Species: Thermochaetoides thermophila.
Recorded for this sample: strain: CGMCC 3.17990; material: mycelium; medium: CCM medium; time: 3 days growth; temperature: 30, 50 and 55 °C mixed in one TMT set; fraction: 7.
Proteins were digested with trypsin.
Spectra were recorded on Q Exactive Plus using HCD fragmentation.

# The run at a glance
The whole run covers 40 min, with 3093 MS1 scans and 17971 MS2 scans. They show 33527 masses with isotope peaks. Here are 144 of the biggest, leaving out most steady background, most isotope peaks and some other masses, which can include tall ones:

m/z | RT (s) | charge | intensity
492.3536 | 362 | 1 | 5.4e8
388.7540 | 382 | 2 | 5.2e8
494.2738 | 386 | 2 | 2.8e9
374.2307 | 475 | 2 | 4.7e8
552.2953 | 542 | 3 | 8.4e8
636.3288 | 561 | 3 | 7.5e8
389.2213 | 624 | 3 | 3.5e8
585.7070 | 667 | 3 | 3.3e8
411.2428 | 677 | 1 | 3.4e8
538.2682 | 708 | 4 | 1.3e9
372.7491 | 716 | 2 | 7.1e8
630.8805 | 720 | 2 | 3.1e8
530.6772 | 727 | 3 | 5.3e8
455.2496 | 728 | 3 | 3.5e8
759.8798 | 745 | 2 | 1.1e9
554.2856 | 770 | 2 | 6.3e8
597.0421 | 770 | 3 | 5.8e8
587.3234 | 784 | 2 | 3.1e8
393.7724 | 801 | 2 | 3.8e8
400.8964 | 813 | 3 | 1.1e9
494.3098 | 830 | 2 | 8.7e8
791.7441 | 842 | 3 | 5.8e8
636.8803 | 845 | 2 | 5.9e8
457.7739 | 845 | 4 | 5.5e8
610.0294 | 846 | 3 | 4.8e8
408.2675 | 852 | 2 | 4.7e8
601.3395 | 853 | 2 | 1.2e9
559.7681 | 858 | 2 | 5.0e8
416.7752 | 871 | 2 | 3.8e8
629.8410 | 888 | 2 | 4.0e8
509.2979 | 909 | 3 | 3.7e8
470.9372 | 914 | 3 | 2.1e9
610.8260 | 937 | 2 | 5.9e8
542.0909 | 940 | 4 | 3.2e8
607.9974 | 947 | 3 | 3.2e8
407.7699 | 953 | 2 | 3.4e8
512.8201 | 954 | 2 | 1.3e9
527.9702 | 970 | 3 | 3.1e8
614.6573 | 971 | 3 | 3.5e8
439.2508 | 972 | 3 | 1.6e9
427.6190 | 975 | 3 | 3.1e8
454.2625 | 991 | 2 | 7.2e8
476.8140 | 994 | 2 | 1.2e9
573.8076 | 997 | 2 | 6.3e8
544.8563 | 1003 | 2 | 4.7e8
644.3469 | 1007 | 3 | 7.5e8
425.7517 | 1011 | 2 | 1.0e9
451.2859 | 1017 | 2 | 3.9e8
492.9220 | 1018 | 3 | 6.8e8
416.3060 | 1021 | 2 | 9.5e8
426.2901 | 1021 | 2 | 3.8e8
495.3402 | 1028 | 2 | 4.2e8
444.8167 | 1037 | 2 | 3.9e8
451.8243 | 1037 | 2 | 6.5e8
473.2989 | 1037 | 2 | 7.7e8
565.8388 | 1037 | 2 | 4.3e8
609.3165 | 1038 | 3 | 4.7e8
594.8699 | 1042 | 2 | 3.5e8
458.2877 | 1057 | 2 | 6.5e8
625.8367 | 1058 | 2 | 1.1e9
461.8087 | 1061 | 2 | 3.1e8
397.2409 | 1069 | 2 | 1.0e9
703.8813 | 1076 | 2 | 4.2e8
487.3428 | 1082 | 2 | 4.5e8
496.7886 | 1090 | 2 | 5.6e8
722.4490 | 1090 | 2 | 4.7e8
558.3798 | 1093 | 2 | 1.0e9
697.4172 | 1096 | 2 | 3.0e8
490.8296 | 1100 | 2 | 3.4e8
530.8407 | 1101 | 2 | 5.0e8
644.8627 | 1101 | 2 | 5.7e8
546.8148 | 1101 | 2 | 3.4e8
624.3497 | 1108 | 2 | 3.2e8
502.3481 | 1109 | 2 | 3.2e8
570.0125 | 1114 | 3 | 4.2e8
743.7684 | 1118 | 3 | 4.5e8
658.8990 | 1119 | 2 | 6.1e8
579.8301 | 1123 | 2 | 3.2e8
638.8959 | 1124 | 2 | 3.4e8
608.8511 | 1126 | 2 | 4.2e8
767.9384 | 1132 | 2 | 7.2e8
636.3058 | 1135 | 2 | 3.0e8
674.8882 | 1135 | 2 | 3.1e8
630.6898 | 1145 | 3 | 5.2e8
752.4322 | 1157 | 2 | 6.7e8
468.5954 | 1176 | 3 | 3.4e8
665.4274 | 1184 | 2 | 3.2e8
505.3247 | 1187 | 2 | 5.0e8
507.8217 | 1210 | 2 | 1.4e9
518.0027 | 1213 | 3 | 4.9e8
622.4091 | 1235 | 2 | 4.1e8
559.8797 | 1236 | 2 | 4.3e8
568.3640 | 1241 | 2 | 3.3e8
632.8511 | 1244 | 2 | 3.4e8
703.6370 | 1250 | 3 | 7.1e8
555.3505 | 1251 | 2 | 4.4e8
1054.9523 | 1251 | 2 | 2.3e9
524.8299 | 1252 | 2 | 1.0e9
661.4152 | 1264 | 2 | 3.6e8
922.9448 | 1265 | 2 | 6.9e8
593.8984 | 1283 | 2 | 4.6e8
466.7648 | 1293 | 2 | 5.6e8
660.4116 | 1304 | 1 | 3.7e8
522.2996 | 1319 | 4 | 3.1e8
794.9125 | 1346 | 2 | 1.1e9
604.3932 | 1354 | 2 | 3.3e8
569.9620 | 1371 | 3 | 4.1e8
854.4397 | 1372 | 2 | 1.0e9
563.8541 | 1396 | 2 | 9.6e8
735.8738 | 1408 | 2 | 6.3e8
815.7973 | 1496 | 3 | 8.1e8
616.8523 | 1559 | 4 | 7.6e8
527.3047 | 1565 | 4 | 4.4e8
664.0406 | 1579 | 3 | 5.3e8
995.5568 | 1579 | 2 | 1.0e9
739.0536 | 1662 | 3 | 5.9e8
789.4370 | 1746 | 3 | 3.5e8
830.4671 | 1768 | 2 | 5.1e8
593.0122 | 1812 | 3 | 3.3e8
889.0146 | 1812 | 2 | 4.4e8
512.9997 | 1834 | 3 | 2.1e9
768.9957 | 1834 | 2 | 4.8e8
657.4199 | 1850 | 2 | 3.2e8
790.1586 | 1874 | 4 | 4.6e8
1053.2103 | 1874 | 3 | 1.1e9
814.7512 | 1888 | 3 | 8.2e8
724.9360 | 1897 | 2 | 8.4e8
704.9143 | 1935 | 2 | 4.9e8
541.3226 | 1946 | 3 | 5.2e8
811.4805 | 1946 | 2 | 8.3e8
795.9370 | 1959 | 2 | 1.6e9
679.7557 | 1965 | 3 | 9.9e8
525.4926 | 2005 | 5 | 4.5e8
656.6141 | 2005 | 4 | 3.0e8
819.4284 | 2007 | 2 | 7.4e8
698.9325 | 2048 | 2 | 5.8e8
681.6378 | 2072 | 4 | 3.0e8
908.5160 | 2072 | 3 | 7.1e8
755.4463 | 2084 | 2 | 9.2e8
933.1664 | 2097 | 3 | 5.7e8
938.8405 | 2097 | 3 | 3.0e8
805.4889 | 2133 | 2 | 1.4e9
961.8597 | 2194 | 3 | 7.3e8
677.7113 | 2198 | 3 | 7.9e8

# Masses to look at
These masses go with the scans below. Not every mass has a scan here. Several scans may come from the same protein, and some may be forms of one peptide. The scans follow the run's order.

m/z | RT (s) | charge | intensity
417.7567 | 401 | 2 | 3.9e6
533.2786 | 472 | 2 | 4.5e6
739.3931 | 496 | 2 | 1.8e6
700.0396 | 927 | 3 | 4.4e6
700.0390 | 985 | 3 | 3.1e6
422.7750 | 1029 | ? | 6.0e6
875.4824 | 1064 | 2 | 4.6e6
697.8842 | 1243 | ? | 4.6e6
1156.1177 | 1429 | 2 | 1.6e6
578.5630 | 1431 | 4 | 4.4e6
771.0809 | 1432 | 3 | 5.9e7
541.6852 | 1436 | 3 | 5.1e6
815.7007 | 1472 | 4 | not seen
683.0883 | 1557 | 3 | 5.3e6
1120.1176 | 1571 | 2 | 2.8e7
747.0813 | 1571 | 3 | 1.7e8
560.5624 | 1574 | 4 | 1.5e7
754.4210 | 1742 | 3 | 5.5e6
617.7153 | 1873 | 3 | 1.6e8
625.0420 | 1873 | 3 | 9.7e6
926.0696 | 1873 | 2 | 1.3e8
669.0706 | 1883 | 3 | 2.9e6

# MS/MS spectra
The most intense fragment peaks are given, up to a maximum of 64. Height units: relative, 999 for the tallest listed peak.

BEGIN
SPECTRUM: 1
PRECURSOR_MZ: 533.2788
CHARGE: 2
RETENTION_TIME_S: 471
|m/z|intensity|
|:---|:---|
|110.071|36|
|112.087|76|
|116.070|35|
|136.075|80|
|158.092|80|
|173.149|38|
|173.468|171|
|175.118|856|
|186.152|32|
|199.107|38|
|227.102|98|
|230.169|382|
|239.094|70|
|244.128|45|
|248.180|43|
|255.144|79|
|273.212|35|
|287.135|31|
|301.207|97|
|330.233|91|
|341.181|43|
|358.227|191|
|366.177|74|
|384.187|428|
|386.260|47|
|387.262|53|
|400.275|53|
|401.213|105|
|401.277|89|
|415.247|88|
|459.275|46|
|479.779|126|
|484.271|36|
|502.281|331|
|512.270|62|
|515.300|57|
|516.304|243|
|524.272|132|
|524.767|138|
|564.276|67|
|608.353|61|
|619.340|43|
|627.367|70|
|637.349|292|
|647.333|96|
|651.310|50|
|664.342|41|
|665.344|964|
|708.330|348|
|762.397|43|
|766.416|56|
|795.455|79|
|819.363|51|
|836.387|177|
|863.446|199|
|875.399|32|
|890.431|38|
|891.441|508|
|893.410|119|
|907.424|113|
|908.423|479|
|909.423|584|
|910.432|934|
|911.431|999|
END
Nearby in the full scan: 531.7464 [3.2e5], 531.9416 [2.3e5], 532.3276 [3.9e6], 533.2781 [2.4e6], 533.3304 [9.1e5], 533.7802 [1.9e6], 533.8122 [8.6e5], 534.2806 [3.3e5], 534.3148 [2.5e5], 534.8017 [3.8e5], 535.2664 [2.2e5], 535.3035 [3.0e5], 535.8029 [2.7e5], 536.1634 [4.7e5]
Interpretation: [TMT6plex]-QGSYPER
Posterior probability: 99%
Alternatives: none found
Interpreted peaks:
| m/z | ion |
|---|---|
| 112.087 | immonium R-NH3 |
| 136.075 | immonium Y |
| 158.092 | y1-NH3 |
| 175.118 | y1 |
| 199.107 | PE-CO internal |
| 227.102 | PE internal |
| 230.169 | cleaved tag |
| 287.135 | y2-NH3 |
| 330.233 | a1 |
| 358.227 | b1 |
| 384.187 | y3-NH3 |
| 401.213 | y3 |
| 415.247 | b2 |
| 484.271 | b3-H2O |
| 502.281 | b3 |
| 524.272 | precursor-H2O++ |
| 524.767 | precursor-NH3++ |
| 564.276 | y4 |
| 637.349 | a4 |
| 647.333 | b4-H2O |
| 651.310 | y5 |
| 665.344 | b4 |
| 708.330 | y6 |
| 762.397 | b5 |
| 863.446 | a6 |
| 891.441 | b6 |
Probable co-eluting peptide: [TMT6plex]-ASAPAPAPR [z=2] - b3 459.275, y6 608.353, b5 627.367, y8 766.416, b7 795.455

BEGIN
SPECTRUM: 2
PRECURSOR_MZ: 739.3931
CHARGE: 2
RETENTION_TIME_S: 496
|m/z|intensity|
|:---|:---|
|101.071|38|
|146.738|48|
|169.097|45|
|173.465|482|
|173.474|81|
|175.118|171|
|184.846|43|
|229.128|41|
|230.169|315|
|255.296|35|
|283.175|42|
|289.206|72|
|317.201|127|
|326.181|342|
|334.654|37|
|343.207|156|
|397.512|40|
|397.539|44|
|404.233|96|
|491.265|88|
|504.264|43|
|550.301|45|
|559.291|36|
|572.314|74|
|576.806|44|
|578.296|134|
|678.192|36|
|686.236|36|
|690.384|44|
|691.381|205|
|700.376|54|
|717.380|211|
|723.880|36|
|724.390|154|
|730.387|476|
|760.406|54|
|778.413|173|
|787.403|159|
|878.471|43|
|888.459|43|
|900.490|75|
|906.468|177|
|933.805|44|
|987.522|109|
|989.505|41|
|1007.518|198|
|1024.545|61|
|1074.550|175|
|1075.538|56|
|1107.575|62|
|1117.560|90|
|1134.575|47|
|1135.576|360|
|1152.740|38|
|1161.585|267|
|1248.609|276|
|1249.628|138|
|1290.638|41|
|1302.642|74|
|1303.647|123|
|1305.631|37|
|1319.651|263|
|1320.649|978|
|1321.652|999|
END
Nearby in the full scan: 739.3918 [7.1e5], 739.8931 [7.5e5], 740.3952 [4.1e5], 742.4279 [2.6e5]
Interpretation: [TMT6plex]-SSSSLSQTQPAR
Posterior probability: 99%
Alternatives: none found
Interpreted peaks:
| m/z | ion |
|---|---|
| 101.071 | immonium Q |
| 169.097 | PA internal |
| 175.118 | y1 |
| 229.128 | y2-NH3 |
| 230.169 | cleaved tag |
| 289.206 | a1 |
| 317.201 | b1 |
| 326.181 | y3-NH3 |
| 343.207 | y3 |
| 404.233 | b2 |
| 491.265 | b3 |
| 550.301 | a4 |
| 572.314 | y5 |
| 578.296 | b4 |
| 691.381 | b5 |
| 700.376 | y6 |
| 730.387 | precursor-H2O++ |
| 760.406 | b6-H2O |
| 778.413 | b6 |
| 787.403 | y7 |
| 878.471 | a7 |
| 888.459 | b7-H2O |
| 900.490 | y8 |
| 906.468 | b7 |
| 987.522 | y9 |
| 989.505 | b8-H2O |
| 1007.518 | b8 |
| 1074.550 | y10 |
| 1107.575 | a9 |
| 1117.560 | b9-H2O |
| 1135.576 | b9 |
| 1161.585 | y11 |

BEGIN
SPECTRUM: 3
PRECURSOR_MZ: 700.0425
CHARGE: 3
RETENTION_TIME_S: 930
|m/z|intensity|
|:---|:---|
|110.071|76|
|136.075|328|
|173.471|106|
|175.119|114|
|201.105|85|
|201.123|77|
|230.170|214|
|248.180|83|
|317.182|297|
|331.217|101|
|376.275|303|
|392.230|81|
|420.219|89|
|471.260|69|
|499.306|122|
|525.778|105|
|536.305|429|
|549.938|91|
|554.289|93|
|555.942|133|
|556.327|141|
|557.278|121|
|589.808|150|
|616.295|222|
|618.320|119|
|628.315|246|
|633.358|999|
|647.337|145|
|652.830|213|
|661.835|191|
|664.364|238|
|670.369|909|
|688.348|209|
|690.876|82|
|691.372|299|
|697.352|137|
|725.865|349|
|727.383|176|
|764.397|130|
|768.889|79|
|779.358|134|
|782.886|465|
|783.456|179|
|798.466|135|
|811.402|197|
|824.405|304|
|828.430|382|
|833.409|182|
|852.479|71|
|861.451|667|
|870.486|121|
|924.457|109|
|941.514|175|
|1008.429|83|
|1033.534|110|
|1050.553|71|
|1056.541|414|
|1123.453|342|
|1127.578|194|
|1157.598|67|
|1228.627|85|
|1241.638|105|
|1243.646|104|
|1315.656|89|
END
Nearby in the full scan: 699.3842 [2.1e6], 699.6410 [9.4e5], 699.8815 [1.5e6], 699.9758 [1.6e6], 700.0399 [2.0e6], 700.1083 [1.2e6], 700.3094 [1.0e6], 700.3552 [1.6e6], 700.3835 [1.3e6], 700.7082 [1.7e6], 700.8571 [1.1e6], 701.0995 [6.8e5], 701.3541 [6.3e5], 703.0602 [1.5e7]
Interpretation: [TMT6plex]-TPAGNISTAN[Deamidated]LTVAHSASR
Posterior probability: 99%
Alternatives: none found
Interpreted peaks:
| m/z | ion |
|---|---|
| 110.071 | immonium H |
| 175.119 | y1 |
| 230.170 | cleaved tag |
| 331.217 | b1 |
| 420.219 | y4 |
| 471.260 | y9++ |
| 499.306 | b3 |
| 556.327 | b4 |
| 557.278 | y5 |
| 628.315 | y6 |
| 670.369 | b5 |
| 727.383 | y7 |
| 783.456 | b6 |
| 811.402 | y8-NH3 |
| 828.430 | y8 |
| 852.479 | b7-H2O |
| 870.486 | b7 |
| 941.514 | y9 |
| 1056.541 | y10 |
| 1127.578 | y11 |
| 1157.598 | b10 |
| 1228.627 | y12 |
| 1315.656 | y13 |

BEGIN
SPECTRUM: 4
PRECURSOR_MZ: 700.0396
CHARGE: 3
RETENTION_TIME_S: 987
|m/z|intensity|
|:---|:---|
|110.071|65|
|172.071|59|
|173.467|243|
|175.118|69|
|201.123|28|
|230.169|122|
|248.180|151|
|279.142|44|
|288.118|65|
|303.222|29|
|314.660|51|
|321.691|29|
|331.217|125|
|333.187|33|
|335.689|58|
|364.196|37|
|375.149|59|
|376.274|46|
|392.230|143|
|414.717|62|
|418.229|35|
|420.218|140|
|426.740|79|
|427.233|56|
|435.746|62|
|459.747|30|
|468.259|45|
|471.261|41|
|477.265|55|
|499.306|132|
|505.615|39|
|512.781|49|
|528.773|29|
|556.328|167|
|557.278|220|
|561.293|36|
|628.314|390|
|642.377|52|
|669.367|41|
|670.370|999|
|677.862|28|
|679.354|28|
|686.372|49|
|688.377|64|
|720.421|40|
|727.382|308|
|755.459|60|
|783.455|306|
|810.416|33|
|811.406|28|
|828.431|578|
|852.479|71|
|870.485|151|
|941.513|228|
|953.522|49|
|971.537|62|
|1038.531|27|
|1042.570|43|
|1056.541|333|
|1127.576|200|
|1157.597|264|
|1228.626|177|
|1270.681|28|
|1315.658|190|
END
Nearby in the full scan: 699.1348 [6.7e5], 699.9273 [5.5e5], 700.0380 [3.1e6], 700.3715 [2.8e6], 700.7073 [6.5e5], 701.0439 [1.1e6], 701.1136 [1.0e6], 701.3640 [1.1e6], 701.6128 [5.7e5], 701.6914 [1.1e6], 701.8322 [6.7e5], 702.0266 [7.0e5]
The same precursor as scan 3. Shared peaks include scan 3's y7, y8, y9, y9++, y10, y11, y12 and y13.
Interpretation: [TMT6plex]-TPAGNISTAN[Deamidated]LTVAHSASR
Posterior probability: 99%
Alternatives: none found
Interpreted peaks:
| m/z | ion |
|---|---|
| 110.071 | immonium H |
| 172.071 | GN internal |
| 175.118 | y1 |
| 201.123 | IS internal |
| 230.169 | cleaved tag |
| 279.142 | y5++ |
| 288.118 | TAN[Deamidated] internal |
| 303.222 | a1 |
| 314.660 | y6++ |
| 331.217 | b1 |
| 333.187 | y3 |
| 364.196 | y7++ |
| 375.149 | STAN[Deamidated] internal |
| 414.717 | y8++ |
| 420.218 | y4 |
| 471.261 | y9++ |
| 499.306 | b3 |
| 528.773 | y10++ |
| 556.328 | b4 |
| 557.278 | y5 |
| 628.314 | y6 |
| 642.377 | a5 |
| 670.370 | b5 |
| 727.382 | y7 |
| 755.459 | a6 |
| 783.455 | b6 |
| 810.416 | y8-H2O |
| 811.406 | y8-NH3 |
| 828.431 | y8 |
| 852.479 | b7-H2O |
| 870.485 | b7 |
| 941.513 | y9 |
| 953.522 | b8-H2O |
| 971.537 | b8 |
| 1038.531 | y10-H2O |
| 1042.570 | b9 |
| 1056.541 | y10 |
| 1127.576 | y11 |
| 1157.597 | b10 |
| 1228.626 | y12 |
| 1270.681 | b11 |
| 1315.658 | y13 |

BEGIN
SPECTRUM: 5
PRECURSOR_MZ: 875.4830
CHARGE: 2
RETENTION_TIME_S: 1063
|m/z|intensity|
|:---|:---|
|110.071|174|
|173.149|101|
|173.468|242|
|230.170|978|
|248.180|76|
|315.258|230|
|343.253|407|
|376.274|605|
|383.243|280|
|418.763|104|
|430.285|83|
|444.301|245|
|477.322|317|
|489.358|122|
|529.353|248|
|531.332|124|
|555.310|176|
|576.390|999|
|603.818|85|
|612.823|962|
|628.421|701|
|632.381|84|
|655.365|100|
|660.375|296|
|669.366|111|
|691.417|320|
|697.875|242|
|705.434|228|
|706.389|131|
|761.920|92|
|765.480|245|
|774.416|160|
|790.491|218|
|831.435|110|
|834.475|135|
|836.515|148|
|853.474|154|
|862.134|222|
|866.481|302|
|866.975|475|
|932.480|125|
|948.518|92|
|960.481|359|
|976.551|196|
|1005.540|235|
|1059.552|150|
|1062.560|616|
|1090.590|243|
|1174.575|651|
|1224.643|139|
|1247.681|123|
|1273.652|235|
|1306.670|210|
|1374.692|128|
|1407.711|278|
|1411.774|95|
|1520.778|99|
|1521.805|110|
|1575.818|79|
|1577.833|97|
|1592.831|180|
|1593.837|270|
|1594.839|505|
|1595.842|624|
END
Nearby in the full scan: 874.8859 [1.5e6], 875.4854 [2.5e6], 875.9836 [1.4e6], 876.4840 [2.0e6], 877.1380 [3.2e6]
Interpretation: [TMT6plex]-LTSENGEVDVTK[TMT6plex]
Posterior probability: 99%
Alternatives: none found
Interpreted peaks:
| m/z | ion |
|---|---|
| 230.170 | cleaved tag |
| 315.258 | a1 |
| 343.253 | b1 |
| 376.274 | y1 |
| 444.301 | b2 |
| 477.322 | y2 |
| 531.332 | b3 |
| 576.390 | y3 |
| 632.381 | a4 |
| 660.375 | b4 |
| 691.417 | y4 |
| 774.416 | b5 |
| 790.491 | y5 |
| 831.435 | b6 |
| 866.481 | precursor-H2O++ |
| 866.975 | precursor-NH3++ |
| 932.480 | a7 |
| 960.481 | b7 |
| 976.551 | y7 |
| 1059.552 | b8 |
| 1090.590 | y8 |
| 1174.575 | b9 |
| 1273.652 | b10 |
| 1306.670 | y10 |
| 1374.692 | b11 |
| 1407.711 | y11 |

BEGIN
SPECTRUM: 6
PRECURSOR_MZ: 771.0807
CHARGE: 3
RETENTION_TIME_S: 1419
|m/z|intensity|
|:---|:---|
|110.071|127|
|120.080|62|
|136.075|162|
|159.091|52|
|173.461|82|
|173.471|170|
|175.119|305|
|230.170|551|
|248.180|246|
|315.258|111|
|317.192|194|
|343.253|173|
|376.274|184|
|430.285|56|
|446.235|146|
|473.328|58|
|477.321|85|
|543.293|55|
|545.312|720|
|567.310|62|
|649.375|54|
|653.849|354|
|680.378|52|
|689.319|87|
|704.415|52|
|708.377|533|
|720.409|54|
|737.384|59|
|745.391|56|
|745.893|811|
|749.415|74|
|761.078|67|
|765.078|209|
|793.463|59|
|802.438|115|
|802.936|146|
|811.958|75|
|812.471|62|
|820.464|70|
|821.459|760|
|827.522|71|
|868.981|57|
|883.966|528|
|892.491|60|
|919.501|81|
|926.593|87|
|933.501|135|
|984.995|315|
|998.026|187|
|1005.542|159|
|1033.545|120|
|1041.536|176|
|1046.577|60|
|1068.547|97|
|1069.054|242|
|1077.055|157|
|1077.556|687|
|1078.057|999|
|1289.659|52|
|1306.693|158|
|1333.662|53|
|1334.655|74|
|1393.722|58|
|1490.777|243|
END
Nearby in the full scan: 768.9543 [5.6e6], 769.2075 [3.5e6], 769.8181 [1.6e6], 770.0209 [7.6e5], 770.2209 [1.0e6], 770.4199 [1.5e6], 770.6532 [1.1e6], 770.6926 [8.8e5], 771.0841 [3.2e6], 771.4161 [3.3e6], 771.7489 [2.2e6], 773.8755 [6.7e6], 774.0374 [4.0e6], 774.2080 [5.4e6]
Interpretation: [TMT6plex]-LSDYLPSPYK[TMT6plex]NEEAAR
Posterior probability: 99%
Alternatives: none found
Interpreted peaks:
| m/z | ion |
|---|---|
| 136.075 | immonium Y |
| 175.119 | y1 |
| 230.170 | cleaved tag |
| 315.258 | a1 |
| 317.192 | y3 |
| 343.253 | b1 |
| 430.285 | b2 |
| 446.235 | y4 |
| 545.312 | b3 |
| 653.849 | y9++ |
| 680.378 | a4 |
| 689.319 | y6 |
| 708.377 | b4 |
| 737.384 | y11-NH3++ |
| 745.893 | y11++ |
| 765.078 | precursor-H2O+++ |
| 793.463 | a5 |
| 802.438 | y12++ |
| 802.936 | y12++ isotope |
| 811.958 | b10++ |
| 821.459 | b5 |
| 868.981 | b11++ |
| 883.966 | y13++ |
| 933.501 | b12++ |
| 984.995 | y15++ |
| 998.026 | b13++ |
| 1005.542 | b7 |
| 1033.545 | b14++ |
| 1046.577 | y7 |
| 1069.054 | b15++ |
| 1289.659 | y9-NH3 |
| 1306.693 | y9 |
| 1393.722 | y10 |
| 1490.777 | y11 |

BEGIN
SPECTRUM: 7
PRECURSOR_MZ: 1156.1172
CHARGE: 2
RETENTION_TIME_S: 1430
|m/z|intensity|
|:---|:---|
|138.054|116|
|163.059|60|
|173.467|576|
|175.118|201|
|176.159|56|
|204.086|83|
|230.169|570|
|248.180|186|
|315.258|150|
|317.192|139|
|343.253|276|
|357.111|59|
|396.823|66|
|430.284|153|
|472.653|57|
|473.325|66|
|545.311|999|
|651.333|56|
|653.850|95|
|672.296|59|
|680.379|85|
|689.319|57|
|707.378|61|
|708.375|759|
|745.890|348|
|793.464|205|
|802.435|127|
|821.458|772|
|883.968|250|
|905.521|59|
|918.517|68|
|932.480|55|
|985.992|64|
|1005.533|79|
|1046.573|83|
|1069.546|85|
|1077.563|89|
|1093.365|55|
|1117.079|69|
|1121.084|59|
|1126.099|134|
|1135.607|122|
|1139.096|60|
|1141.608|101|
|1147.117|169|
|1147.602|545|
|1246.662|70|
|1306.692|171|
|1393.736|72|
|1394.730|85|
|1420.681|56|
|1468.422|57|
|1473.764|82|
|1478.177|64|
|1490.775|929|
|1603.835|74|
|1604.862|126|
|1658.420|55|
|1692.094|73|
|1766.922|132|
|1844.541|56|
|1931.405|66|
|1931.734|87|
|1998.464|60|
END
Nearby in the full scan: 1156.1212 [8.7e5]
Same neutral mass as scan 6, at another charge and at about the same time. The peaks in common include that scan's y6, y7, y9, y9++, y11, y11++, y12++ and y13++.
Interpretation: [TMT6plex]-LSDYLPSPYK[TMT6plex]NEEAAR
Posterior probability: 99%
Alternatives: none found
Interpreted peaks:
| m/z | ion |
|---|---|
| 175.118 | y1 |
| 230.169 | cleaved tag |
| 315.258 | a1 |
| 317.192 | y3 |
| 343.253 | b1 |
| 430.284 | b2 |
| 545.311 | b3 |
| 653.850 | y9++ |
| 672.296 | y6-NH3 |
| 680.379 | a4 |
| 689.319 | y6 |
| 708.375 | b4 |
| 745.890 | y11++ |
| 793.464 | a5 |
| 802.435 | y12++ |
| 821.458 | b5 |
| 883.968 | y13++ |
| 918.517 | b6 |
| 932.480 | y14-H2O++ |
| 1005.533 | b7 |
| 1046.573 | y7 |
| 1147.117 | precursor-H2O++ |
| 1147.602 | precursor-NH3++ |
| 1306.692 | y9 |
| 1490.775 | y11 |
| 1766.922 | y13 |

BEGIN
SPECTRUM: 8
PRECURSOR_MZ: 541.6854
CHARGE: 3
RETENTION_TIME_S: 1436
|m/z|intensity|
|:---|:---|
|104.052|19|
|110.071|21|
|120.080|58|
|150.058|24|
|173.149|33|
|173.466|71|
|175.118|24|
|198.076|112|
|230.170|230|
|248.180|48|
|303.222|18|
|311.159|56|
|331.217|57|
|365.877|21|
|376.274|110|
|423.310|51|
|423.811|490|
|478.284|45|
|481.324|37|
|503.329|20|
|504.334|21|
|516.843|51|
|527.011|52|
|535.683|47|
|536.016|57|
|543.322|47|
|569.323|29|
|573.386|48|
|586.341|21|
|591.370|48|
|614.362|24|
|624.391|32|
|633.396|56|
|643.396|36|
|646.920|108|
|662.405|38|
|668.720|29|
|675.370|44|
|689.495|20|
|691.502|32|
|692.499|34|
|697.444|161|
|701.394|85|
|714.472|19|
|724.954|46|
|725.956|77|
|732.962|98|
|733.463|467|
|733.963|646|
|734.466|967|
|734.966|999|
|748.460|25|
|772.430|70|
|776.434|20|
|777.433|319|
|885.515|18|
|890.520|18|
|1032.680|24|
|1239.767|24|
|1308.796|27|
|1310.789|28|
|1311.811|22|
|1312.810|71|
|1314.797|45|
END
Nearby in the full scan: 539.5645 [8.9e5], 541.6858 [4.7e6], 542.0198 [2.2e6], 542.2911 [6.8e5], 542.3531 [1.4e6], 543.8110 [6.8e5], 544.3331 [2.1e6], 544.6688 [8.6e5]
Interpretation: [TMT6plex]-TFLADIK[TMT6plex]K[TMT6plex]
Posterior probability: 99%
Alternatives: none found
Interpreted peaks:
| m/z | ion |
|---|---|
| 120.080 | immonium F |
| 230.170 | cleaved tag |
| 303.222 | a1 |
| 331.217 | b1 |
| 376.274 | y1 |
| 423.811 | y3++ |
| 478.284 | b2 |
| 481.324 | y4++ |
| 516.843 | y5++ |
| 535.683 | precursor-H2O+++ |
| 536.016 | precursor-H2O+++ isotope |
| 573.386 | y6++ |
| 591.370 | b3 |
| 624.391 | b7++ |
| 646.920 | y7++ |
| 662.405 | b4 |
| 777.433 | b5 |
| 890.520 | b6 |
| 1032.680 | y5 |

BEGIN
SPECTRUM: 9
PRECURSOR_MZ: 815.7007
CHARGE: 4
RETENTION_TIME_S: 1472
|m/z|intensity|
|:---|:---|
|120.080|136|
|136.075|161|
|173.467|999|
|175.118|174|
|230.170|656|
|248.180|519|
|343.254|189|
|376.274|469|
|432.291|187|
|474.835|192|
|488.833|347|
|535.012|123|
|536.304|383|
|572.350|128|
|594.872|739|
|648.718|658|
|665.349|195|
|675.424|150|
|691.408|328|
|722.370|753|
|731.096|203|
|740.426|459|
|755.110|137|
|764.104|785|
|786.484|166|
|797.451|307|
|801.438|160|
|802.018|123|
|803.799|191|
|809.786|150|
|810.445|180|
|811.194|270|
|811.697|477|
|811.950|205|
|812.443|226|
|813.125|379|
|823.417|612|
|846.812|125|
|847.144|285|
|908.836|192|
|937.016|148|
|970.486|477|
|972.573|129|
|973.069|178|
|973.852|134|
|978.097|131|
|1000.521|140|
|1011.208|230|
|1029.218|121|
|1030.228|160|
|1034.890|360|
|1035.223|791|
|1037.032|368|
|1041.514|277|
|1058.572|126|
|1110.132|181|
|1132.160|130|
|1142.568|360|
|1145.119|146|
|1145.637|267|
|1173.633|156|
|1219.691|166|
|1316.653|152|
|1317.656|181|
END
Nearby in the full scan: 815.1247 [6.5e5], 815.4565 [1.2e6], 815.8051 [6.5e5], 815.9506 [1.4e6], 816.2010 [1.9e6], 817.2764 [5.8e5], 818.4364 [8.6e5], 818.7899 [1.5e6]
Interpretation: [TMT6plex]-IYK[TMT6plex]IPDGK[TMT6plex]PEN[Deamidated]QFAFTGEC[Carbamidomethyl]K[TMT6plex]
Posterior probability: 95%
Alternatives: none found
Interpreted peaks:
| m/z | ion |
|---|---|
| 120.080 | immonium F |
| 136.075 | immonium Y |
| 230.170 | cleaved tag |
| 343.254 | b1 |
| 376.274 | y1 |
| 432.291 | b3++ |
| 488.833 | b4++ |
| 535.012 | b8+++ |
| 536.304 | y2 |
| 594.872 | b6++ |
| 648.718 | b11+++ |
| 665.349 | y3 |
| 691.408 | b12+++ |
| 722.370 | y4 |
| 740.426 | b13+++ |
| 764.104 | b14+++ |
| 802.018 | b8++ |
| 811.194 | precursor-H2O++++ |
| 813.125 | b15+++ |
| 823.417 | y5 |
| 846.812 | b16+++ |
| 847.144 | b16+++ isotope |
| 908.836 | b18+++ |
| 970.486 | y6 |
| 972.573 | b11++ |
| 973.069 | b11++ isotope |
| 1041.514 | y7 |
| 1110.132 | b13++ |
| 1142.568 | y16++ |
| 1316.653 | y9 |
| 1317.656 | y9 isotope |

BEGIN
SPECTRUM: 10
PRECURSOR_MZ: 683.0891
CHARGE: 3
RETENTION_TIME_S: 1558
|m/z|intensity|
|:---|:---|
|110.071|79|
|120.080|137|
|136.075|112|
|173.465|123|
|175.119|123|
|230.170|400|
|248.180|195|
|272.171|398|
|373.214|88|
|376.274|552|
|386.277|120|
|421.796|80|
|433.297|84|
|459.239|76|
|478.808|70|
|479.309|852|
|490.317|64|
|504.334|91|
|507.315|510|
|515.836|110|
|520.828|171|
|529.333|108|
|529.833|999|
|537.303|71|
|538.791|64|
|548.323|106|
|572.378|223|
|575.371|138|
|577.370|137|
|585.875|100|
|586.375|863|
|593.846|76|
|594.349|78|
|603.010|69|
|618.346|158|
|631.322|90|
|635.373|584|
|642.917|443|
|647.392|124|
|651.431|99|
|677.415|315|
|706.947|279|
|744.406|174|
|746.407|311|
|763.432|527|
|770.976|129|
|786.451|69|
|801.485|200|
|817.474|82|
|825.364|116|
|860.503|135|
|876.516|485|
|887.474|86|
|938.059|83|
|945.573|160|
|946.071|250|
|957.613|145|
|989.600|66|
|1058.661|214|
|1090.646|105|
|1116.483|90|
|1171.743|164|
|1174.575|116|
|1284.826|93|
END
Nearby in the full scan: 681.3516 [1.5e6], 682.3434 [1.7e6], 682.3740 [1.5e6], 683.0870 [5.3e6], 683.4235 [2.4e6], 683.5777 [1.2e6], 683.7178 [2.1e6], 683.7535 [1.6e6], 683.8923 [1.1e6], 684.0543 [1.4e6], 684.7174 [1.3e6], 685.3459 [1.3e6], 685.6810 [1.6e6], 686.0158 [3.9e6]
Interpretation: [TMT6plex]-K[TMT6plex]LAADTILQQMK[TMT6plex]
Posterior probability: 99%
Alternatives: none found
Interpreted peaks:
| m/z | ion |
|---|---|
| 230.170 | cleaved tag |
| 376.274 | y1 |
| 386.277 | b3++ |
| 421.796 | b4++ |
| 479.309 | b5++ |
| 507.315 | y2 |
| 520.828 | b6-H2O++ |
| 529.833 | b6++ |
| 577.370 | b7-H2O++ |
| 586.375 | b7++ |
| 618.346 | y3-NH3 |
| 635.373 | y3 |
| 642.917 | b8++ |
| 677.415 | precursor-NH3+++ |
| 706.947 | b9++ |
| 746.407 | y4-NH3 |
| 763.432 | y4 |
| 770.976 | b10++ |
| 876.516 | y5 |
| 957.613 | b5 |
| 989.600 | y6 |
| 1058.661 | b6 |
| 1090.646 | y7 |
| 1171.743 | b7 |
| 1284.826 | b8 |

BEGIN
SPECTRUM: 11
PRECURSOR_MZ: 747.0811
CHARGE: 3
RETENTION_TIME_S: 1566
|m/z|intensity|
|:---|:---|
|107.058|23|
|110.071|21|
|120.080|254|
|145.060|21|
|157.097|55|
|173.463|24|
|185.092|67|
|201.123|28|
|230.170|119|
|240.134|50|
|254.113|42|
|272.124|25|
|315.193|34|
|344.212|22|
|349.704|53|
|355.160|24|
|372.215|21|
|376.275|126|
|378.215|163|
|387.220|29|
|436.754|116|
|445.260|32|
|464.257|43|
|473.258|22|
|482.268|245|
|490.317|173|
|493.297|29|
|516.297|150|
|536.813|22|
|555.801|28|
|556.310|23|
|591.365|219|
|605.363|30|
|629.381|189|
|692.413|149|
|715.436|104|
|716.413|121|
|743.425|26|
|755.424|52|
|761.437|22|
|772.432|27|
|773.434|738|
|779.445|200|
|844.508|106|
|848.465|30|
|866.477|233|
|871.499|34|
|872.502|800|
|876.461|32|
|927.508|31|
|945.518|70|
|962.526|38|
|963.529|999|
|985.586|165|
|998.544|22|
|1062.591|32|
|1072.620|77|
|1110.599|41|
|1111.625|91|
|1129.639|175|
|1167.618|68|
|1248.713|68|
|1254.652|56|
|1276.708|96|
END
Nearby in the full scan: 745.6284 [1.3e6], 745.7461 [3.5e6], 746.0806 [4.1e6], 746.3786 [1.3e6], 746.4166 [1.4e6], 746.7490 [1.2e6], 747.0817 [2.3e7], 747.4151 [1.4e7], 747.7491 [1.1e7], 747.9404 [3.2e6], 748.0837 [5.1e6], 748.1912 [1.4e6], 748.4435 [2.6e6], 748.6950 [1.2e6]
Interpretation: [TMT6plex]-NTALSGVISGFPSSTTNK[TMT6plex]
Posterior probability: 99%
Alternatives: none found
Interpreted peaks:
| m/z | ion |
|---|---|
| 120.080 | immonium F |
| 145.060 | SG internal |
| 157.097 | GV internal |
| 185.092 | PS internal |
| 201.123 | LS internal |
| 230.170 | cleaved tag |
| 254.113 | PSS-H2O internal |
| 272.124 | PSS internal |
| 344.212 | b1 |
| 376.275 | y1 |
| 445.260 | b2 |
| 473.258 | y7-H2O++ |
| 482.268 | y7++ |
| 490.317 | y2 |
| 516.297 | b3 |
| 555.801 | y8++ |
| 591.365 | y3 |
| 629.381 | b4 |
| 692.413 | y4 |
| 716.413 | b5 |
| 755.424 | b6-H2O |
| 761.437 | y5-H2O |
| 773.434 | b6 |
| 779.445 | y5 |
| 844.508 | a7 |
| 848.465 | y6-H2O |
| 866.477 | y6 |
| 872.502 | b7 |
| 945.518 | y7-H2O |
| 963.529 | y7 |
| 985.586 | b8 |
| 1072.620 | b9 |
| 1110.599 | y8 |
| 1111.625 | b10-H2O |
| 1129.639 | b10 |
| 1167.618 | y9 |
| 1248.713 | a11 |
| 1254.652 | y10 |
| 1276.708 | b11 |

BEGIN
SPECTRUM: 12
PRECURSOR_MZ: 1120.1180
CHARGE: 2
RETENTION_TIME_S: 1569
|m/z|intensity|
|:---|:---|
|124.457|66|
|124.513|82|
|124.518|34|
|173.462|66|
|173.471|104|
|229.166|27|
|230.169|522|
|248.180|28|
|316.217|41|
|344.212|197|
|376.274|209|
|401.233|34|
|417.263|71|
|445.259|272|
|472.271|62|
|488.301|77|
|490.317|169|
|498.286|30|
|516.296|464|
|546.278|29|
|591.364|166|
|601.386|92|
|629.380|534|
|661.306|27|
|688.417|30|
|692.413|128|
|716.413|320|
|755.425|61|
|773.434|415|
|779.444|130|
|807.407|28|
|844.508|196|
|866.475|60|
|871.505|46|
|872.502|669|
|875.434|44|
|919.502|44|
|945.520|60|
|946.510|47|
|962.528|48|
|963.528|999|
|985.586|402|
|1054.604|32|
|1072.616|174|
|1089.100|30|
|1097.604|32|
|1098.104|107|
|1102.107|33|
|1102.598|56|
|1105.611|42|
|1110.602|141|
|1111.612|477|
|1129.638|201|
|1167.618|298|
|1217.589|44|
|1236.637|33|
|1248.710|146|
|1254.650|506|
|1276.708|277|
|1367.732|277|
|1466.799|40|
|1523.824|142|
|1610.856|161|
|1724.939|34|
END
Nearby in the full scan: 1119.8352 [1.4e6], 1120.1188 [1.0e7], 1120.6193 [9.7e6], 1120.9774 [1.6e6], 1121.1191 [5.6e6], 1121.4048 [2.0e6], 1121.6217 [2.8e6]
Same neutral mass as scan 11, in a different charge state and at about the same time. Recurring here: scan 11's y3, y4, y5, y6, y7, y8, y9 and y10.
Interpretation: [TMT6plex]-NTALSGVISGFPSSTTNK[TMT6plex]
Posterior probability: 99%
Alternatives: none found
Interpreted peaks:
| m/z | ion |
|---|---|
| 230.169 | cleaved tag |
| 316.217 | a1 |
| 344.212 | b1 |
| 376.274 | y1 |
| 417.263 | a2 |
| 445.259 | b2 |
| 488.301 | a3 |
| 490.317 | y2 |
| 498.286 | b3-H2O |
| 516.296 | b3 |
| 591.364 | y3 |
| 601.386 | a4 |
| 629.380 | b4 |
| 688.417 | a5 |
| 692.413 | y4 |
| 716.413 | b5 |
| 755.425 | b6-H2O |
| 773.434 | b6 |
| 779.444 | y5 |
| 844.508 | a7 |
| 866.475 | y6 |
| 872.502 | b7 |
| 945.520 | y7-H2O |
| 946.510 | y7-NH3 |
| 963.528 | y7 |
| 985.586 | b8 |
| 1054.604 | b9-H2O |
| 1072.616 | b9 |
| 1110.602 | y8 |
| 1111.612 | precursor-NH3++ |
| 1129.638 | b10 |
| 1167.618 | y9 |
| 1236.637 | y10-H2O |
| 1248.710 | a11 |
| 1254.650 | y10 |
| 1276.708 | b11 |
| 1367.732 | y11 |
| 1466.799 | y12 |
| 1523.824 | y13 |
| 1610.856 | y14 |

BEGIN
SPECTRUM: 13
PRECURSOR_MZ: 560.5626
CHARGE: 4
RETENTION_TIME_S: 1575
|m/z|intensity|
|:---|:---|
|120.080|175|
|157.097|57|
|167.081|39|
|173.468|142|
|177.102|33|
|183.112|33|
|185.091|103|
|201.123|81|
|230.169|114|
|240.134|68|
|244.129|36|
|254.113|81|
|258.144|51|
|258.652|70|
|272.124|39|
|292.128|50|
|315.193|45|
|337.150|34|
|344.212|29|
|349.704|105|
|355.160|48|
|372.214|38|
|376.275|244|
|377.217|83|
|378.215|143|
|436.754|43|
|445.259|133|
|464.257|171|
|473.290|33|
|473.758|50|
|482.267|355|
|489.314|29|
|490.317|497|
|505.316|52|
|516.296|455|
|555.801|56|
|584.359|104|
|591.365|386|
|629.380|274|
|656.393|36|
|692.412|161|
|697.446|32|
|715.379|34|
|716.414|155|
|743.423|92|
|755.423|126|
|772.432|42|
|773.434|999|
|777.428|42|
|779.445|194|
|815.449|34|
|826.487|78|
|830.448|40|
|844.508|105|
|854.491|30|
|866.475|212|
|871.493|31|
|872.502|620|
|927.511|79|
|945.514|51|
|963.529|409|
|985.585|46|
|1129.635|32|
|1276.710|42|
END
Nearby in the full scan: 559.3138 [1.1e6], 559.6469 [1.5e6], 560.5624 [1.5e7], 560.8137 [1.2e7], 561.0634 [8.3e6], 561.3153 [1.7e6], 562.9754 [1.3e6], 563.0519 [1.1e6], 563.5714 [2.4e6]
The same neutral mass as scan 12, in a different charge state and at about the same time. Recurring here: scan 12's b11, y1, y2, y3, y4, y5, y6 and y7.
Interpretation: [TMT6plex]-NTALSGVISGFPSSTTNK[TMT6plex]
Posterior probability: 99%
Alternatives: none found
Interpreted peaks:
| m/z | ion |
|---|---|
| 120.080 | immonium F |
| 157.097 | GV internal |
| 167.081 | PS-H2O internal |
| 183.112 | LS-H2O internal |
| 185.091 | PS internal |
| 201.123 | LS internal |
| 230.169 | cleaved tag |
| 240.134 | LSG-H2O internal |
| 244.129 | SGV internal |
| 254.113 | PSS-H2O internal |
| 258.144 | LSG internal |
| 272.124 | PSS internal |
| 292.128 | SGF internal |
| 344.212 | b1 |
| 376.275 | y1 |
| 445.259 | b2 |
| 473.290 | y2-NH3 |
| 473.758 | y7-NH3++ |
| 482.267 | y7++ |
| 490.317 | y2 |
| 516.296 | b3 |
| 555.801 | y8++ |
| 591.365 | y3 |
| 629.380 | b4 |
| 692.412 | y4 |
| 716.414 | b5 |
| 755.423 | b6-H2O |
| 773.434 | b6 |
| 779.445 | y5 |
| 844.508 | a7 |
| 854.491 | b7-H2O |
| 866.475 | y6 |
| 872.502 | b7 |
| 945.514 | y7-H2O |
| 963.529 | y7 |
| 985.585 | b8 |
| 1129.635 | b10 |
| 1276.710 | b11 |

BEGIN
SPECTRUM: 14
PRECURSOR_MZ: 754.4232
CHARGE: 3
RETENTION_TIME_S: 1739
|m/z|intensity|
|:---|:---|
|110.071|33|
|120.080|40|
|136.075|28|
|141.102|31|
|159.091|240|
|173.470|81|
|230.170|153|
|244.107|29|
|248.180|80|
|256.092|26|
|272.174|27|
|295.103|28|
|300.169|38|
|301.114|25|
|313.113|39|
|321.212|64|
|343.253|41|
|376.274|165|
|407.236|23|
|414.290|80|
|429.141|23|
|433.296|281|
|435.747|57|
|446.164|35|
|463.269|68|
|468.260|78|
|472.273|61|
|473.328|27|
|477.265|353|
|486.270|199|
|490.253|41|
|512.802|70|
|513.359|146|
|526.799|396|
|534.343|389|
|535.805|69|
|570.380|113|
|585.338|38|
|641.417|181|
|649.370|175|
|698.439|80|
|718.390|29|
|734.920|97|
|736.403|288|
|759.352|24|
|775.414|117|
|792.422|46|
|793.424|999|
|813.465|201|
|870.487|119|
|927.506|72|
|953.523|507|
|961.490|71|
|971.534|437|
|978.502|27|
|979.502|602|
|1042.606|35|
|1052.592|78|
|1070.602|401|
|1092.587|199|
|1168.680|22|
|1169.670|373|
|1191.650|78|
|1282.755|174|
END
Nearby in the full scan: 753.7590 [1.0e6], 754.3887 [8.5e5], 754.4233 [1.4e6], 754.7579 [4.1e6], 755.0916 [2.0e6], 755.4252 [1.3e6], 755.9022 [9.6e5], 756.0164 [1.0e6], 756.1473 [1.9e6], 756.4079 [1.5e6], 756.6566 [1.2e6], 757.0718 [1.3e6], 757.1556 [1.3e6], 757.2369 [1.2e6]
Interpretation: [TMT6plex]-IAVGAGDGTVVIWGSDTGK[TMT6plex]
Posterior probability: 99%
Alternatives: none found
Interpreted peaks:
| m/z | ion |
|---|---|
| 159.091 | immonium W |
| 230.170 | cleaved tag |
| 244.107 | WG internal |
| 272.174 | IW-CO internal |
| 300.169 | IW internal |
| 301.114 | GAGD internal |
| 343.253 | b1 |
| 376.274 | y1 |
| 414.290 | b2 |
| 433.296 | y2 |
| 446.164 | WGSD internal |
| 490.253 | y7++ |
| 513.359 | b3 |
| 534.343 | y3 |
| 570.380 | b4 |
| 641.417 | b5 |
| 649.370 | y4 |
| 698.439 | b6 |
| 718.390 | y5-H2O |
| 736.403 | y5 |
| 775.414 | y6-H2O |
| 793.424 | y6 |
| 813.465 | b7 |
| 870.487 | b8 |
| 953.523 | b9-H2O |
| 961.490 | y7-H2O |
| 971.534 | b9 |
| 979.502 | y7 |
| 1042.606 | a10 |
| 1052.592 | b10-H2O |
| 1070.602 | b10 |
| 1092.587 | y8 |
| 1169.670 | b11 |
| 1191.650 | y9 |
| 1282.755 | b12 |

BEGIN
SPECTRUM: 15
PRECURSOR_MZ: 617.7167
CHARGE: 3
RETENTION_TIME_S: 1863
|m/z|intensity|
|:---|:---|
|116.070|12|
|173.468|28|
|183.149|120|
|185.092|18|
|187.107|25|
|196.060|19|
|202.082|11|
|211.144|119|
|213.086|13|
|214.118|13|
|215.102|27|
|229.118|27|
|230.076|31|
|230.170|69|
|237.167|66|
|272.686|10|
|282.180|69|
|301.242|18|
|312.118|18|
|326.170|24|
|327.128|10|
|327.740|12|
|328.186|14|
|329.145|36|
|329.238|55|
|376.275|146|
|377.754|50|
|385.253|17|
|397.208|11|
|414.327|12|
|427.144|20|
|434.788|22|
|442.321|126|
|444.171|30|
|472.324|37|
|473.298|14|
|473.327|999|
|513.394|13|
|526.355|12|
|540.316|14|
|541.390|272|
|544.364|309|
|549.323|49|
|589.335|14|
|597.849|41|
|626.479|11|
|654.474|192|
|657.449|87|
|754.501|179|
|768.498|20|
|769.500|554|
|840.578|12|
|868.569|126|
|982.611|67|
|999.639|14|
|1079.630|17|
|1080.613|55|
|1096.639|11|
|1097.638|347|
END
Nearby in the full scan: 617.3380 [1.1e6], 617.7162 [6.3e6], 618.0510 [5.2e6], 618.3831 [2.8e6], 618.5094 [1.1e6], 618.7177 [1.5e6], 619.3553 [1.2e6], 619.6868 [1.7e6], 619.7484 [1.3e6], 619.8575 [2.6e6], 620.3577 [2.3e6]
Interpretation: [TMT6plex]-VIVIDVNDPLAPK[TMT6plex]
Posterior probability: 99%
Alternatives: none found
Interpreted peaks:
| m/z | ion |
|---|---|
| 183.149 | PL-CO internal |
| 185.092 | DP-CO internal |
| 187.107 | DV-CO internal |
| 202.082 | ND-CO internal |
| 211.144 | PL internal |
| 213.086 | DP internal |
| 214.118 | VN internal |
| 215.102 | DV internal |
| 229.118 | ID internal |
| 230.076 | ND internal |
| 230.170 | cleaved tag |
| 237.167 | y2++ |
| 272.686 | y3++ |
| 282.180 | PLA internal |
| 301.242 | a1 |
| 326.170 | DPL internal |
| 327.128 | NDP internal |
| 328.186 | VID internal |
| 329.145 | DVN internal |
| 329.238 | b1 |
| 376.275 | y1 |
| 377.754 | y5++ |
| 397.208 | DPLA internal |
| 414.327 | a2 |
| 442.321 | b2 |
| 444.171 | DVND internal |
| 473.327 | y2 |
| 513.394 | a3 |
| 526.355 | y3-H2O |
| 541.390 | b3 |
| 544.364 | y3 |
| 626.479 | a4 |
| 654.474 | b4 |
| 657.449 | y4 |
| 754.501 | y5 |
| 769.500 | b5 |
| 840.578 | a6 |
| 868.569 | b6 |
| 982.611 | b7 |
| 1079.630 | b8-H2O |
| 1080.613 | b8-NH3 |
| 1097.638 | b8 |

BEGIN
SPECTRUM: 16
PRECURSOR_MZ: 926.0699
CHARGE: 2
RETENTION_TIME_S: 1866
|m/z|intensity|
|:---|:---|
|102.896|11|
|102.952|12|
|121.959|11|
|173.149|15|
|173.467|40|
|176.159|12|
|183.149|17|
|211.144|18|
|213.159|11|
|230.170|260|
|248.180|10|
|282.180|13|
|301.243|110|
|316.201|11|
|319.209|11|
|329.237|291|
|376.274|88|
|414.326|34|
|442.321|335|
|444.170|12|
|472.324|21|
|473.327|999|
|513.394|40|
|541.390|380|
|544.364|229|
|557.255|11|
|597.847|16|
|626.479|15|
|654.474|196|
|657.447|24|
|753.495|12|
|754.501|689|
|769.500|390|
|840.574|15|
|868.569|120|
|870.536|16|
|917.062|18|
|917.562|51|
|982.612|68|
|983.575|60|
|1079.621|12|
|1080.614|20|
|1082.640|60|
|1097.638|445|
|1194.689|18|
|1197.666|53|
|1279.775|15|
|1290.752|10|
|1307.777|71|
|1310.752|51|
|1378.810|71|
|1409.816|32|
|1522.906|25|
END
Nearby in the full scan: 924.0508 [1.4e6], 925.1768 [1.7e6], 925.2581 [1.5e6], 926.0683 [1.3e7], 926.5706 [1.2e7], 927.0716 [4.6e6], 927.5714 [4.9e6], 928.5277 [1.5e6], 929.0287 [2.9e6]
The same neutral mass as scan 15, in a different charge state and at about the same time. Recurring here: scan 15's b6, b7, b8, y1, y2, y3, y4 and y5.
Interpretation: [TMT6plex]-VIVIDVNDPLAPK[TMT6plex]
Posterior probability: 99%
Alternatives: none found
Interpreted peaks:
| m/z | ion |
|---|---|
| 183.149 | PL-CO internal |
| 211.144 | PL internal |
| 213.159 | IV internal |
| 230.170 | cleaved tag |
| 282.180 | PLA internal |
| 301.243 | a1 |
| 329.237 | b1 |
| 376.274 | y1 |
| 414.326 | a2 |
| 442.321 | b2 |
| 444.170 | DVND internal |
| 473.327 | y2 |
| 513.394 | a3 |
| 541.390 | b3 |
| 544.364 | y3 |
| 626.479 | a4 |
| 654.474 | b4 |
| 657.447 | y4 |
| 754.501 | y5 |
| 769.500 | b5 |
| 840.574 | a6 |
| 868.569 | b6 |
| 917.062 | precursor-H2O++ |
| 917.562 | precursor-NH3++ |
| 982.612 | b7 |
| 983.575 | y7 |
| 1079.621 | b8-H2O |
| 1080.614 | b8-NH3 |
| 1082.640 | y8 |
| 1097.638 | b8 |
| 1194.689 | b9 |
| 1197.666 | y9 |
| 1279.775 | a10 |
| 1290.752 | b10-NH3 |
| 1307.777 | b10 |
| 1310.752 | y10 |
| 1378.810 | b11 |
| 1409.816 | y11 |
| 1522.906 | y12 |

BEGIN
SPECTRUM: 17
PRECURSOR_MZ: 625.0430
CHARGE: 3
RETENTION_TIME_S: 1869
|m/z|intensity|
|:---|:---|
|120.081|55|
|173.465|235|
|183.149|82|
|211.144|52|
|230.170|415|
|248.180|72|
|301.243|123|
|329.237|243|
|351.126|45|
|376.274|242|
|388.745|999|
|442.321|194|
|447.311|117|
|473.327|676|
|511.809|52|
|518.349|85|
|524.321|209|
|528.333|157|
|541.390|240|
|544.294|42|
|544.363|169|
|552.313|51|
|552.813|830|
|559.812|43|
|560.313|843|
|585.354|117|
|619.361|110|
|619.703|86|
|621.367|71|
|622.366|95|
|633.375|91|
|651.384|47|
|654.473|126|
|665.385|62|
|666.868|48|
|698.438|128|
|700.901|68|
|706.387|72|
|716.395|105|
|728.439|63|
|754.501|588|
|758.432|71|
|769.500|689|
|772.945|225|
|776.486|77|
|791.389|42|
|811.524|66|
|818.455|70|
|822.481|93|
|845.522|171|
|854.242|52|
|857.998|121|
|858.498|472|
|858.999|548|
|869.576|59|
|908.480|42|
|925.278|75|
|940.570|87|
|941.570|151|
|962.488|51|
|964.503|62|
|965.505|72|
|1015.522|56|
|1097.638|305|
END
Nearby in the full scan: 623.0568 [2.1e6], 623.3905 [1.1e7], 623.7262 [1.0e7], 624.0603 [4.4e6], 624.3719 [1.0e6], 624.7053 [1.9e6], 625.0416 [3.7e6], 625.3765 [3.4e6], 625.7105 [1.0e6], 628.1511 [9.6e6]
Interpretation: no peptide assigned

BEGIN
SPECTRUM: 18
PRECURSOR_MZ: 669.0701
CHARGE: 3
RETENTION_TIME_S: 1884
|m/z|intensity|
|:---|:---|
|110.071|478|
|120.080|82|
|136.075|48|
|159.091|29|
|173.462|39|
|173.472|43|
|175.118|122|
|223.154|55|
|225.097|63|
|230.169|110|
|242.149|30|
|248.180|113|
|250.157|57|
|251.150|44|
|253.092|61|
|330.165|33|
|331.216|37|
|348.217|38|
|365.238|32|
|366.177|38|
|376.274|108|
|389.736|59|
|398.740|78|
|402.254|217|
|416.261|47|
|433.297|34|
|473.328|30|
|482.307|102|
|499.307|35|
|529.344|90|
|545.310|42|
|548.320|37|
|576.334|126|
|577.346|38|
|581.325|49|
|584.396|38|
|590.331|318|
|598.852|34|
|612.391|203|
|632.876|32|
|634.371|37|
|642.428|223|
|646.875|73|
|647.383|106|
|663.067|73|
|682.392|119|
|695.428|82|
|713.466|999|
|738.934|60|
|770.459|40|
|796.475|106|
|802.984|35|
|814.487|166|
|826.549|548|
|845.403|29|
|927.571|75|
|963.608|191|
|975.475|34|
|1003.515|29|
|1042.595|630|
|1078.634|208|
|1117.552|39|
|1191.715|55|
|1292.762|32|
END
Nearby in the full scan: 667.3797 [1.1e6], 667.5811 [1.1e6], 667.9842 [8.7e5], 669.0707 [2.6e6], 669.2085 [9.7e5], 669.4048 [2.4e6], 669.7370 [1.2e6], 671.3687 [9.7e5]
Interpretation: [TMT6plex]-TAPLTTLDHIALIQLR
Posterior probability: 99%
Alternatives: none found
Interpreted peaks:
| m/z | ion |
|---|---|
| 110.071 | immonium H |
| 175.118 | y1 |
| 223.154 | HI-CO internal |
| 225.097 | DH-CO internal |
| 230.169 | cleaved tag |
| 242.149 | IQ internal |
| 251.150 | HI internal |
| 253.092 | DH internal |
| 330.165 | TLD internal |
| 331.216 | b1 |
| 366.177 | LDH internal |
| 402.254 | b2 |
| 416.261 | y3 |
| 482.307 | y8++ |
| 499.307 | b3 |
| 529.344 | y4 |
| 581.325 | b9-H2O++ |
| 584.396 | a4 |
| 590.331 | b9++ |
| 612.391 | b4 |
| 642.428 | y5 |
| 646.875 | b10++ |
| 647.383 | b10++ isotope |
| 663.067 | precursor-H2O+++ |
| 682.392 | b11++ |
| 695.428 | b5-H2O |
| 713.466 | y6 |
| 738.934 | b12++ |
| 796.475 | b6-H2O |
| 814.487 | b6 |
| 826.549 | y7 |
| 927.571 | b7 |
| 963.608 | y8 |
| 1042.595 | b8 |
| 1078.634 | y9 |
| 1191.715 | y10 |

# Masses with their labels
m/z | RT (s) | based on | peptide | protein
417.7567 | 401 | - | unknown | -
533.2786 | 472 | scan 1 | [TMT6plex]-QGSYPER | Heat shock protein 70-like protein (G0S1X9)
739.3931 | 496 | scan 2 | [TMT6plex]-SSSSLSQTQPAR | Inorganic pyrophosphatase (G0SBP3)
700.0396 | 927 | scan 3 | [TMT6plex]-TPAGNISTAN[Deamidated]LTVAHSASR | Inorganic pyrophosphatase (G0SBP3)
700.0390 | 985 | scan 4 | [TMT6plex]-TPAGNISTAN[Deamidated]LTVAHSASR | Inorganic pyrophosphatase (G0SBP3)
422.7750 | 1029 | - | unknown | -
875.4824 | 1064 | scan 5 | [TMT6plex]-LTSENGEVDVTK[TMT6plex] | Heat shock protein 70-like protein (G0S1X9)
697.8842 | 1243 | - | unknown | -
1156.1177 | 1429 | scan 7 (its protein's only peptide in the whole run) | [TMT6plex]-LSDYLPSPYK[TMT6plex]NEEAAR | quinol--cytochrome-c reductase (G0SES2) (rests on one peptide)
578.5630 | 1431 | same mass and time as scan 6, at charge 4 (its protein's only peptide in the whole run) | [TMT6plex]-LSDYLPSPYK[TMT6plex]NEEAAR | quinol--cytochrome-c reductase (G0SES2) (rests on one peptide)
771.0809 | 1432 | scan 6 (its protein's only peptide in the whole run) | [TMT6plex]-LSDYLPSPYK[TMT6plex]NEEAAR | quinol--cytochrome-c reductase (G0SES2) (rests on one peptide)
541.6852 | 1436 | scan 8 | [TMT6plex]-TFLADIK[TMT6plex]K[TMT6plex] | Heat shock protein 70-like protein (G0S1X9)
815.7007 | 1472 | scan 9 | [TMT6plex]-IYK[TMT6plex]IPDGK[TMT6plex]PEN[Deamidated]QFAFTGEC[Carbamidomethyl]K[TMT6plex] | Inorganic pyrophosphatase (G0SBP3)
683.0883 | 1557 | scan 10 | [TMT6plex]-K[TMT6plex]LAADTILQQMK[TMT6plex] | Isoleucine--tRNA ligase, mitochondrial (G0SHX4)
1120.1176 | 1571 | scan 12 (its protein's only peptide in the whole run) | [TMT6plex]-NTALSGVISGFPSSTTNK[TMT6plex] | Alkaline protease-like protein (G0S9Y5) (rests on one peptide)
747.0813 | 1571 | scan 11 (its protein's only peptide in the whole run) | [TMT6plex]-NTALSGVISGFPSSTTNK[TMT6plex] | Alkaline protease-like protein (G0S9Y5) (rests on one peptide)
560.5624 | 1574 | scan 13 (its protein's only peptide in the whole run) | [TMT6plex]-NTALSGVISGFPSSTTNK[TMT6plex] | Alkaline protease-like protein (G0S9Y5) (rests on one peptide)
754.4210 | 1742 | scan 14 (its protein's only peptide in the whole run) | [TMT6plex]-IAVGAGDGTVVIWGSDTGK[TMT6plex] | Anaphase-promoting complex subunit 4-like WD40 domain-containing protein (G0S9U7) (rests on one peptide)
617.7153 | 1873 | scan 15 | [TMT6plex]-VIVIDVNDPLAPK[TMT6plex] | Inorganic pyrophosphatase (G0SBP3)
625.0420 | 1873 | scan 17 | unknown | -
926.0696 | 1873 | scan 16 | [TMT6plex]-VIVIDVNDPLAPK[TMT6plex] | Inorganic pyrophosphatase (G0SBP3)
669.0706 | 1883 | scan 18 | [TMT6plex]-TAPLTTLDHIALIQLR | Isoleucine--tRNA ligase, mitochondrial (G0SHX4)

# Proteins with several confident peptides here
- Scans 1, 5 and 8: 3 peptides of Heat shock protein 70-like protein (CTHT_0015230, G0S1X9, Chaetomium thermophilum). These scans cover residues 76-82, 559-570 and 797-804 of its 1037 residues.
- Scans 2, 3, 4, 9, 15 and 16: 4 peptides of Inorganic pyrophosphatase (CTHT_0054290, G0SBP3, Chaetomium thermophilum). These scans cover residues 78-89, 254-266, 290-309 and 333-351 of its 386 residues.
- Scans 10 and 18: 2 peptides of Isoleucine--tRNA ligase, mitochondrial (CTHT_0073700, G0SHX4, Chaetomium thermophilum). These scans cover residues 527-538 and 1115-1130 of its 1375 residues.